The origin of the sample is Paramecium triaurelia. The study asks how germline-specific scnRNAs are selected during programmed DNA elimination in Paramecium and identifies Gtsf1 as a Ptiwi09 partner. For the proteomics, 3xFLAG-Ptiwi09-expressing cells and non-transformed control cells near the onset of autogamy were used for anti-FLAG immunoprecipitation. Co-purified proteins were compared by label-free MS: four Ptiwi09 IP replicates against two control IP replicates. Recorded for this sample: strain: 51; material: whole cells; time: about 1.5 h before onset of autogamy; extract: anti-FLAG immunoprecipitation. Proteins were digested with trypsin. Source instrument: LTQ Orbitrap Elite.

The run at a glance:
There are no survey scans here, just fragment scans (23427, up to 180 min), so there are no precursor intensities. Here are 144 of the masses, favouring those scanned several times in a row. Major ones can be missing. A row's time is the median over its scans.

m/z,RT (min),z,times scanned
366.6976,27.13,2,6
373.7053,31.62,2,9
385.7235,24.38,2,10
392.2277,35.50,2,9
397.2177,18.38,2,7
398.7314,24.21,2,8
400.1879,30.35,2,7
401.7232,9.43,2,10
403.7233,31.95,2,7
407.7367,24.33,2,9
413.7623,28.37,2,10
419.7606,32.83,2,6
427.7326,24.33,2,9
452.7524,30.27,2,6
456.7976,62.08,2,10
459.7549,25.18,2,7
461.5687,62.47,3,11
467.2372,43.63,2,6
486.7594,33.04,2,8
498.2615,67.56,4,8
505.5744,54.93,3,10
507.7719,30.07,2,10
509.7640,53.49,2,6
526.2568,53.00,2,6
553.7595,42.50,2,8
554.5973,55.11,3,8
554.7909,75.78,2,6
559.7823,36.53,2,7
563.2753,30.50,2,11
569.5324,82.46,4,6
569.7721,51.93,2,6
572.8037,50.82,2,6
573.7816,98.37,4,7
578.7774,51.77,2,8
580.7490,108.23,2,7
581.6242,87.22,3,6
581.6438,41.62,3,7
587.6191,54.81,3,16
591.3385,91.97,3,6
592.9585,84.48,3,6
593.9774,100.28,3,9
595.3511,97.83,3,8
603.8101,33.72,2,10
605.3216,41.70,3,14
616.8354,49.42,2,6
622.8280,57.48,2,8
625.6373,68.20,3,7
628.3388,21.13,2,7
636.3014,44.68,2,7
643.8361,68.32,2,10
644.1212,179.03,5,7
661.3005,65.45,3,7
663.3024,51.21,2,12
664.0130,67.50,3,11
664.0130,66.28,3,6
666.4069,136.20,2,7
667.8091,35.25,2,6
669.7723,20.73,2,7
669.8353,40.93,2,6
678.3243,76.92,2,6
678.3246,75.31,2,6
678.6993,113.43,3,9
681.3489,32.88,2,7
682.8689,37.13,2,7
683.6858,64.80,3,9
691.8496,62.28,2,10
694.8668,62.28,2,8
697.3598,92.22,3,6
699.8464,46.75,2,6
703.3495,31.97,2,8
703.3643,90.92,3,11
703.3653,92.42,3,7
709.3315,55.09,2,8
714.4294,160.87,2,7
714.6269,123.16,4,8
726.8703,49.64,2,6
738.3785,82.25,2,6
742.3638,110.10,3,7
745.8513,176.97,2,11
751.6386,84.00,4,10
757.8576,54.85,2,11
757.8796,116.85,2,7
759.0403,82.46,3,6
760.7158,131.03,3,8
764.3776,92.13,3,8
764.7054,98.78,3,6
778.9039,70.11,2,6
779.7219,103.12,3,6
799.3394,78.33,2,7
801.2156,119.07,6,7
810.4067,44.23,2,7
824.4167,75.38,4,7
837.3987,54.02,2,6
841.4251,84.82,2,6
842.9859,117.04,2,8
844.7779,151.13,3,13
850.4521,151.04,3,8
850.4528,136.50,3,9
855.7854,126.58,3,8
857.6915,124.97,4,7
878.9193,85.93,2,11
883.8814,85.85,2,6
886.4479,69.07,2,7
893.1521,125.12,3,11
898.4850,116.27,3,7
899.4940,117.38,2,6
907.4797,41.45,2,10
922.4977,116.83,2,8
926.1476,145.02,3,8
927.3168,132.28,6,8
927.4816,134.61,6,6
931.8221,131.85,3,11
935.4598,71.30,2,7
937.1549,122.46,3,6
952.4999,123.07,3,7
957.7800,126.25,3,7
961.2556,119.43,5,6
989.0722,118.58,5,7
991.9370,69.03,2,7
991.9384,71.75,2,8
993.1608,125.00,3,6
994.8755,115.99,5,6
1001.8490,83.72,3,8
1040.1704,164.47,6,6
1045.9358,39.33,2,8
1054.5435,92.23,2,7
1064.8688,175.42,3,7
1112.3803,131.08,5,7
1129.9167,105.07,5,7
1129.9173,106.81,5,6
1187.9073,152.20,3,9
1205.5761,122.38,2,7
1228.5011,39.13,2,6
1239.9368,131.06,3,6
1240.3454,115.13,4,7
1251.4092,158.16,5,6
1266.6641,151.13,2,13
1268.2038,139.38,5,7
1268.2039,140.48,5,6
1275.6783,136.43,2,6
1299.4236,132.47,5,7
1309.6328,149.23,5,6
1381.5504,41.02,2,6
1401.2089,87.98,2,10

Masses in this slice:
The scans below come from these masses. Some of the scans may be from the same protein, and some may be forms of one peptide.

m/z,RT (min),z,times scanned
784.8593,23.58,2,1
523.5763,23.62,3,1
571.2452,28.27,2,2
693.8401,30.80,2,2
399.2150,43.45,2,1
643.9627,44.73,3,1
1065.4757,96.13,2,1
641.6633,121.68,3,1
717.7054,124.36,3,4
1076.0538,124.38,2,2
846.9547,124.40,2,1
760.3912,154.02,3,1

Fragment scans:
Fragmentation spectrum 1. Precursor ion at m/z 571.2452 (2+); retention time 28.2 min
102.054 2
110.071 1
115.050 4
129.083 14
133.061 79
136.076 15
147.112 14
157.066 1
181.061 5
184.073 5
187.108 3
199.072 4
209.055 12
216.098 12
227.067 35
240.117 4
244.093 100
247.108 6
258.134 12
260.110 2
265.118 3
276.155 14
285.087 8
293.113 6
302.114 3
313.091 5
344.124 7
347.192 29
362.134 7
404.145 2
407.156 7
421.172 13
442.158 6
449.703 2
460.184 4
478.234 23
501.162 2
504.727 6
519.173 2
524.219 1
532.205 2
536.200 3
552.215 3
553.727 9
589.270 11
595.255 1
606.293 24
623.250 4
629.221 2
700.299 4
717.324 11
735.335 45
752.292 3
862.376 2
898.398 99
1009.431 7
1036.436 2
Peak assignments:
y_1 147.11
y_2 276.16
y_3 347.19
y_4 478.23
y_5 606.29
y_6 735.34
y_7 898.40
y_7^2+ 449.70
b_2 244.09
b_3 407.16
b_4 536.20
y_5-NH3 589.27
y_6-H2O 717.32
y_8-NH3 1009.43
y_8-H2O^2+ 504.73
b_2-NH3 227.07
b_4-NH3 519.17
a_2 216.10
internal-YE-CO 265.12
internal-YE 293.11
internal-QYE 421.17
internal-EQMA 460.18
internal-YEQM 552.22
imm. E 102.05
imm. Y 136.08
ID: DQYEQMAEK
Match confidence: 99%
Source protein: Keratin, type I cytoskeletal 16 (KRT16, P08779, Homo sapiens) (or a close relative), a common contaminant

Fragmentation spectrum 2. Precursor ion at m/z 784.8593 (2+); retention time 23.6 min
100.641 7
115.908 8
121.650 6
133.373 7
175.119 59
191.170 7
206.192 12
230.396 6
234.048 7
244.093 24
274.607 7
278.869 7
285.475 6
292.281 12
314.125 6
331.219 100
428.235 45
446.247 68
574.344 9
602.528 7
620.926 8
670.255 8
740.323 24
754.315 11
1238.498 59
Peak assignments:
y_1 175.12
y_2 331.22
y_3 446.25
y_4 574.34
b_2 244.09
b_10 1238.50
y_3-H2O 428.24
ID: DQYEQMAEKN[+0.9840]RR
Match confidence: 70%
Alternatives: anything else - 30%
Source protein: Keratin, type I cytoskeletal 16 (KRT16, P08779, Homo sapiens) (or a close relative), a common contaminant, if the peptide is right

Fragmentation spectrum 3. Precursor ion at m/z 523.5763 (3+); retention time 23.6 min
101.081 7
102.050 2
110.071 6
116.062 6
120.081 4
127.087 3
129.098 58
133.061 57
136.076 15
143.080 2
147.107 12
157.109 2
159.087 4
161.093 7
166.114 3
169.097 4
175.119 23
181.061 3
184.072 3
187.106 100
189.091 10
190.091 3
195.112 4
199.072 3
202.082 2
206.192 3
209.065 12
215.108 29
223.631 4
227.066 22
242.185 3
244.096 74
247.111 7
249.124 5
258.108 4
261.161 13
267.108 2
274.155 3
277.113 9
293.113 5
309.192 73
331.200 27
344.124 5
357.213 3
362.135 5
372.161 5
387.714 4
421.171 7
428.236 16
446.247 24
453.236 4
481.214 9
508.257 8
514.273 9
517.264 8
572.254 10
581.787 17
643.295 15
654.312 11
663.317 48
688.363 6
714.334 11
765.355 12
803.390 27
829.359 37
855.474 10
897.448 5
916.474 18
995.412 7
Peak assignments:
y_1 175.12
y_2^2+ 166.11
y_3 446.25
y_6^2+ 387.71
y_7^2+ 453.24
y_8^2+ 517.26
y_9^2+ 581.79
y_10^2+ 663.32
b_2 244.10
y_1-H2O 157.11
y_3-H2O 428.24
y_8-H2O^2+ 508.26
y_10-H2O^2+ 654.31
b_2-NH3 227.07
internal-QYE 421.17
imm. Y 136.08
ID: DQYEQMAEKN[+0.9840]RR
Match confidence: 95%
Source protein: Keratin, type I cytoskeletal 16 (KRT16, P08779, Homo sapiens) (or a close relative), a common contaminant

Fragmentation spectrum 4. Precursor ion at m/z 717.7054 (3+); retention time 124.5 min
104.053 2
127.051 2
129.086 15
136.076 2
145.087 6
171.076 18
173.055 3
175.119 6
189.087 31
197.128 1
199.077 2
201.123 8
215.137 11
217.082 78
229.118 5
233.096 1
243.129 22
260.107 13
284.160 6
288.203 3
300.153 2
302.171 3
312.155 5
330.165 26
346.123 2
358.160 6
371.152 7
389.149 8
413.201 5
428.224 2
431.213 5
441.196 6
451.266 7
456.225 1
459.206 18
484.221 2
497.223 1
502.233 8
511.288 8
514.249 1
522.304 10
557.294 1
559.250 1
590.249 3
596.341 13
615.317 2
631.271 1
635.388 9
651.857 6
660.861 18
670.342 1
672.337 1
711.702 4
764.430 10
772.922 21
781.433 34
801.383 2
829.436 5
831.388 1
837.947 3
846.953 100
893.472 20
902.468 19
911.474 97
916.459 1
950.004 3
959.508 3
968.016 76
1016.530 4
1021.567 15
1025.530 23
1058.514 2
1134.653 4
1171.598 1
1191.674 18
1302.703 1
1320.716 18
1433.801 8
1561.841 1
Peak assignments:
y_1 175.12
y_2 288.20
y_3 451.27
y_4 522.30
y_5 635.39
y_6 764.43
y_7 893.47
y_8 1021.57
y_8^2+ 511.29
y_9 1134.65
y_10 1191.67
y_10^2+ 596.34
y_11 1320.72
y_11^2+ 660.86
y_12 1433.80
y_13^2+ 781.43
y_14^2+ 846.95
y_15^2+ 911.47
y_16^2+ 968.02
y_17^2+ 1025.53
b_2 217.08
b_3 330.17
b_4 459.21
b_5 590.25
b_7 831.39
y_11-H2O 1302.70
y_11-H2O^2+ 651.86
y_13-NH3^2+ 772.92
y_14-H2O^2+ 837.95
y_15-H2O^2+ 902.47
y_16-NH3^2+ 959.51
y_17-H2O^2+ 1016.53
b_3-H2O 312.16
b_4-H2O 441.20
a_2 189.09
a_3 302.17
a_4 431.21
prec-H2O^3+ 711.70
internal-DL-CO 201.12
internal-DL 229.12
internal-MQ 260.11
internal-IEG 300.15
internal-DLE 358.16
internal-EMQ 389.15
internal-LEMQ 502.23
imm. M 104.05
imm. Y 136.08
ID: TDLEMQIEGLKEELAYLR
Match confidence: 99%
Source protein: Keratin, type I cytoskeletal 16 (KRT16, P08779, Homo sapiens) (or a close relative), a common contaminant

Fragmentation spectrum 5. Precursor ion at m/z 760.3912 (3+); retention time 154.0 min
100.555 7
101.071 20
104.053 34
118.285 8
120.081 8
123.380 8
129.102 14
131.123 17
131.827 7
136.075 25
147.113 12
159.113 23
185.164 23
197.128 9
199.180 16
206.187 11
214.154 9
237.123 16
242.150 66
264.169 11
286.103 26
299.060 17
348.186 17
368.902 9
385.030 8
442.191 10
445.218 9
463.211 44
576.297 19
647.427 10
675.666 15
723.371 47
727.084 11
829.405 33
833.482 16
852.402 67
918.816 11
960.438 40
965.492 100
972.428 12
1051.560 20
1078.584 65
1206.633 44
Peak assignments:
y_1 147.11
y_3 348.19
y_4 463.21
y_5 576.30
y_6 723.37
y_7 852.40
y_8 965.49
y_9 1078.58
y_10 1206.63
b_2 242.15
b_8 829.41
b_9 960.44
y_1-H2O 129.10
a_2 214.15
imm. Q 101.07
imm. M 104.05
imm. F 120.08
ID: IQSDSVQAMLQILEFLDSNK
Match confidence: 99%
Source protein: RNA helicase (PSON_ATCC_30995.1.T0060306, A0A8S1KMC8, Paramecium sonneborni)

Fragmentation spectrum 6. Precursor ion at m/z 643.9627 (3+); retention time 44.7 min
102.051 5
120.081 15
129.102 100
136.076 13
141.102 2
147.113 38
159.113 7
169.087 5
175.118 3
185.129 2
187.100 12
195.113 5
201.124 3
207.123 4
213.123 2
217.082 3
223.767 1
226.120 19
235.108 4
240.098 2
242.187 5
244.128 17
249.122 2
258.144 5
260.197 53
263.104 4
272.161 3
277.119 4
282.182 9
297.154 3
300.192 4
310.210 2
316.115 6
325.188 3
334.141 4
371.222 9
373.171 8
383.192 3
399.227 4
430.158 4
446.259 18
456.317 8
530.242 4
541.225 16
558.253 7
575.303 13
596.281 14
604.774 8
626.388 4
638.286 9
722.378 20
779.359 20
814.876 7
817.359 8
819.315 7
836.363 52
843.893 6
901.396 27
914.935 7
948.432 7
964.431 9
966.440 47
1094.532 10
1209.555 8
Peak assignments:
y_1 147.11
y_2 260.20
y_4 446.26
y_5 575.30
y_6 722.38
y_8 966.44
y_9 1094.53
y_10 1209.56
y_13^2+ 779.36
y_14^2+ 843.89
y_15^2+ 901.40
b_2 244.13
b_3 373.17
b_5 558.25
b_8 964.43
y_1-H2O 129.10
y_2-H2O 242.19
y_3-H2O 371.22
y_8-H2O 948.43
y_10-H2O^2+ 596.28
b_2-H2O 226.12
b_5-NH3 541.23
b_7-NH3 819.32
prec-NH3^3+ 638.29
internal-DF-CO 235.11
internal-FE-CO 249.12
internal-KE 258.14
internal-DF 263.10
internal-FE 277.12
internal-DEA 316.12
internal-FEG 334.14
internal-DEAN 430.16
imm. F 120.08
imm. Y 136.08
ID: KDEANYDKEDFEGELK
Match confidence: 99%
Source protein: Heat shock protein 70 (POCTA_138.1.T0990212, A0A8S1WRT5, Paramecium octaurelia)

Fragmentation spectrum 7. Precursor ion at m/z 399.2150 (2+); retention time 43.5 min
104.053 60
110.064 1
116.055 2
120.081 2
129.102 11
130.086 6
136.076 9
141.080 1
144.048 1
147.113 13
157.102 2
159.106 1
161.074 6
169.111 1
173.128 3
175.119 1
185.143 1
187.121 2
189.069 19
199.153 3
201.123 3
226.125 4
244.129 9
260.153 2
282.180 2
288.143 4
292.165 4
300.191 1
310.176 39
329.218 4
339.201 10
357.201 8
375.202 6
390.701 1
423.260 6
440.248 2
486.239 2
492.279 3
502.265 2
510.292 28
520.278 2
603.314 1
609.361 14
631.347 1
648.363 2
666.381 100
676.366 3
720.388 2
Peak assignments:
y_1 147.11
y_2 310.18
y_3 423.26
y_4 510.29
y_5 609.36
y_6 666.38
b_2 189.07
y_1-H2O 129.10
y_1-NH3 130.09
y_2-H2O 292.17
y_4-H2O 492.28
a_2 161.07
prec-NH3^2+ 390.70
internal-SI-CO 173.13
internal-SI 201.12
internal-GVS 244.13
internal-VSI-H2O 282.18
internal-VSI 300.19
imm. M 104.05
imm. Y 136.08
ID: MGVSIYK
Match confidence: 99%
Source protein: AP180 N-terminal homology (ANTH) domain-containing protein (POCTA_138.1.T0260066, A0A8S1TK32, Paramecium octaurelia)

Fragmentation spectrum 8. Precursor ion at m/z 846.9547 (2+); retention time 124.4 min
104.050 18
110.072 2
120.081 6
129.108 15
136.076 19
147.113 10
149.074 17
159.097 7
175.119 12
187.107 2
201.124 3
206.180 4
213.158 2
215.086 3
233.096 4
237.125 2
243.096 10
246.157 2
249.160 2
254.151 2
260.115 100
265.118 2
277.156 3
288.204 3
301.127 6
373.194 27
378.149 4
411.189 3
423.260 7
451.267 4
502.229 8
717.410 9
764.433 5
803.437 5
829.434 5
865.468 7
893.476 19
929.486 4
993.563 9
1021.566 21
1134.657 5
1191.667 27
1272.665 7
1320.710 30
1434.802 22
Relative to scan 4, the neutral mass is about 458.20 Da lighter. The peaks in common include that scan's y_2, y_3, y_6, y_7, y_8, y_9, y_10 and y_11. Shifted by that mass: scan 4's b_7 to 373.19 (b_3 here).
Peak assignments:
y_1 175.12
y_2 288.20
y_3 451.27
y_6 764.43
y_7 893.48
y_8 1021.57
y_9 1134.66
y_10 1191.67
y_11 1320.71
y_12^2+ 717.41
b_3 373.19
b_4 502.23
b_8 929.49
internal-YL-CO 249.16
internal-YL 277.16
imm. M 104.05
imm. Y 136.08
ID: MQIEGLKEELAYLR
Match confidence: 99%
Source protein: Keratin, type I cytoskeletal 16 (KRT16, P08779, Homo sapiens) (or a close relative), a common contaminant

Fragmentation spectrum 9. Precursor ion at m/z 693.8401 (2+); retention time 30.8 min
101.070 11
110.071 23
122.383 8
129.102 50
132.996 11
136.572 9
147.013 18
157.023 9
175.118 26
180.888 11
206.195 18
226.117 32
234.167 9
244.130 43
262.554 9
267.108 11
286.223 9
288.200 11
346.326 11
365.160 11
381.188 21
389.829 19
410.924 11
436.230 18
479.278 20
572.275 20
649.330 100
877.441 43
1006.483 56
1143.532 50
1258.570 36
Peak assignments:
y_1 175.12
y_2 288.20
y_7 877.44
y_8 1006.48
y_9 1143.53
y_9^2+ 572.28
y_10 1258.57
b_2 244.13
b_3 381.19
b_2-H2O 226.12
internal-HE 267.11
imm. H 110.07
ID: KN[+0.9840]HEEEM[+15.9949]LALR
Match confidence: 99%
Source protein: Keratin, type I cytoskeletal 16 (KRT16, P08779, Homo sapiens) (or a close relative), a common contaminant

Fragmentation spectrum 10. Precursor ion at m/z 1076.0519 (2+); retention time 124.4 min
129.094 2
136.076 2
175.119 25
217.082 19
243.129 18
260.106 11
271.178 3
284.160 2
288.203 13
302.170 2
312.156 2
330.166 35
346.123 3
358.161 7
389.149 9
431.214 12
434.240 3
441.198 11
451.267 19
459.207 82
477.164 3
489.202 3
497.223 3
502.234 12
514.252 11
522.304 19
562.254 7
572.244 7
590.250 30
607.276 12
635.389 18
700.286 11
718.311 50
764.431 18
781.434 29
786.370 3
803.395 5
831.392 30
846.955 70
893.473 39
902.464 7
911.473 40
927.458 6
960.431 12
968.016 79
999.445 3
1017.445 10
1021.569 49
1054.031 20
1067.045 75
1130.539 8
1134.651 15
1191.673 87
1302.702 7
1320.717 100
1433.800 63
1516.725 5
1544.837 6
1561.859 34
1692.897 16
Same neutral mass as scan 4, at another charge and at about the same time. Recurring here: that scan's y_9, y_10, y_11, y_12, y_13^2+, y_14^2+, y_15^2+ and y_16^2+.
Peak assignments:
y_1 175.12
y_2 288.20
y_3 451.27
y_4 522.30
y_5 635.39
y_6 764.43
y_7 893.47
y_8 1021.57
y_9 1134.65
y_10 1191.67
y_11 1320.72
y_12 1433.80
y_13 1561.86
y_13^2+ 781.43
y_14 1692.90
y_14^2+ 846.96
y_15^2+ 911.47
y_16^2+ 968.02
b_2 217.08
b_3 330.17
b_4 459.21
b_5 590.25
b_6 718.31
b_7 831.39
b_8 960.43
b_10 1130.54
b_13 1516.73
y_2-NH3 271.18
y_3-NH3 434.24
y_11-H2O 1302.70
y_13-NH3 1544.84
y_15-H2O^2+ 902.46
b_3-H2O 312.16
b_4-H2O 441.20
b_5-H2O 572.24
b_9-H2O 999.45
a_3 302.17
a_4 431.21
a_5 562.25
a_7 803.40
prec-H2O^2+ 1067.05
internal-MQ 260.11
internal-DLE 358.16
internal-EMQ 389.15
internal-DLEM 489.20
internal-LEMQ 502.23
imm. Y 136.08
ID: TDLEMQIEGLKEELAYLR
Match confidence: 99%
Source protein: Keratin, type I cytoskeletal 16 (KRT16, P08779, Homo sapiens) (or a close relative), a common contaminant

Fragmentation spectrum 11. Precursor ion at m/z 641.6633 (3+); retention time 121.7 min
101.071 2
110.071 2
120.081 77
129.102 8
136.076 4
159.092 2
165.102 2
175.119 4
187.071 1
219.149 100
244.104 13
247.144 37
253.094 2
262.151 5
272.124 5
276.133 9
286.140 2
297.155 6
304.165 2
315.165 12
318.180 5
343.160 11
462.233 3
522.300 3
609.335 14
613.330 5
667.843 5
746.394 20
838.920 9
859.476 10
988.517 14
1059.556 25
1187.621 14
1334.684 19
Peak assignments:
y_1 175.12
y_2 262.15
y_4 522.30
y_5 609.34
y_6 746.39
y_7 859.48
y_8 988.52
y_9 1059.56
y_10 1187.62
y_11 1334.68
y_11^2+ 667.84
y_15^2+ 838.92
b_2 247.14
b_3 318.18
a_2 219.15
internal-AD 187.07
internal-DGV 272.12
internal-FQ 276.13
internal-VAD 286.14
internal-GVF 304.17
internal-VADG 343.16
imm. Q 101.07
imm. H 110.07
imm. F 120.08
ID: FVADGVFQAELHSFLSR
Match confidence: 99%
Source protein: 40S ribosomal protein S3 (POCTA_138.1.T0770093, A0A8S1W0C8, Paramecium octaurelia)

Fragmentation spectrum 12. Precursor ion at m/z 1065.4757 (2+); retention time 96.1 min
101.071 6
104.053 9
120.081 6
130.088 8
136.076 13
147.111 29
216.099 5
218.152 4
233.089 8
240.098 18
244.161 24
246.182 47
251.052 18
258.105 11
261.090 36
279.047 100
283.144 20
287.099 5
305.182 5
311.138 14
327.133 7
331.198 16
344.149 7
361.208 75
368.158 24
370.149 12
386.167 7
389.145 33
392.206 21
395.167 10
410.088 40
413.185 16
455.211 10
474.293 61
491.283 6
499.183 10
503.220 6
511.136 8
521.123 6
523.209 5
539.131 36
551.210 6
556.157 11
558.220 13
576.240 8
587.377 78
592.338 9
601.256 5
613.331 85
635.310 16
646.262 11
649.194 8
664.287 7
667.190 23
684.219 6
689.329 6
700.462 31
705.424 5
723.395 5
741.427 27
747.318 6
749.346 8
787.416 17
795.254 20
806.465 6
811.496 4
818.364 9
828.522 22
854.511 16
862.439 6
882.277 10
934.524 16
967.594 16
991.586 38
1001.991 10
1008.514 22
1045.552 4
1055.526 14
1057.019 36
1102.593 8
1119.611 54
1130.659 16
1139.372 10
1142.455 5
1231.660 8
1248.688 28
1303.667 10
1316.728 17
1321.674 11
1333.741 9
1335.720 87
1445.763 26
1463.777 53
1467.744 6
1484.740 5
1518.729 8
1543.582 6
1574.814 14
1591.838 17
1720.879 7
Peak assignments:
y_1 147.11
y_2 246.18
y_3 361.21
y_4 474.29
y_5 587.38
y_6 700.46
y_7 828.52
y_8 991.59
y_10 1248.69
y_11 1335.72
y_12 1463.78
y_13 1591.84
y_14 1720.88
b_2 279.05
b_3 410.09
b_4 539.13
b_5 667.19
b_6 795.25
b_7 882.28
b_9 1139.37
b_12 1543.58
y_1-NH3 130.09
y_7-NH3 811.50
y_10-NH3 1231.66
y_12-H2O 1445.76
y_13-NH3 1574.81
y_13-H2O^2+ 787.42
b_4-H2O 521.12
a_2 251.05
a_4 511.14
internal-QS 216.10
internal-EM 261.09
internal-EQQ-H2O 368.16
internal-EQQ 386.17
imm. Q 101.07
imm. M 104.05
imm. Y 136.08
ID: C[+45.9877]EMEQQSQEYQILLDVK
Match confidence: 90%
Source protein: Keratin, type I cytoskeletal 16 (KRT16, P08779, Homo sapiens) (or a close relative), a common contaminant

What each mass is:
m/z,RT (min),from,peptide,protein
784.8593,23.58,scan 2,DQYEQMAEKN[+0.9840]RR (uncertain),"KRT16 of Homo sapiens (or a close relative), a contaminant, if the peptide is right"
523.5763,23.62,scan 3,DQYEQMAEKN[+0.9840]RR,"KRT16 of Homo sapiens (or a close relative), a contaminant"
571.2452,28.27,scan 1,DQYEQMAEK,"KRT16 of Homo sapiens (or a close relative), a contaminant"
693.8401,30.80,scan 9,KN[+0.9840]HEEEM[+15.9949]LALR,"KRT16 of Homo sapiens (or a close relative), a contaminant"
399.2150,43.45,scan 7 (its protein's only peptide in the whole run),MGVSIYK,AP180 N-terminal homology (ANTH) domain-containing protein (A0A8S1TK32) (rests on one peptide)
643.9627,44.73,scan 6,KDEANYDKEDFEGELK,Heat shock protein 70 (A0A8S1WRT5)
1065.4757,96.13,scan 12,C[+45.9877]EMEQQSQEYQILLDVK,"KRT16 of Homo sapiens (or a close relative), a contaminant"
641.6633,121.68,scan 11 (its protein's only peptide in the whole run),FVADGVFQAELHSFLSR,40S ribosomal protein S3 (A0A8S1W0C8) (rests on one peptide)
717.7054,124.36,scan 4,TDLEMQIEGLKEELAYLR,"KRT16 of Homo sapiens (or a close relative), a contaminant"
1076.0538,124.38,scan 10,TDLEMQIEGLKEELAYLR,"KRT16 of Homo sapiens (or a close relative), a contaminant"
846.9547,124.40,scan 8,MQIEGLKEELAYLR,"KRT16 of Homo sapiens (or a close relative), a contaminant"
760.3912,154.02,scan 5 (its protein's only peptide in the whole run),IQSDSVQAMLQILEFLDSNK,RNA helicase (A0A8S1KMC8) (rests on one peptide)

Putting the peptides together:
- Scans 1, 3, 4, 8, 9, 10 and 12: 6 peptides of Keratin, type I cytoskeletal 16 (KRT16, P08779, Homo sapiens), a common contaminant. These scans cover residues 235-263, 291-302 and 391-407 of its 473 residues. Scan 2 may belong here too.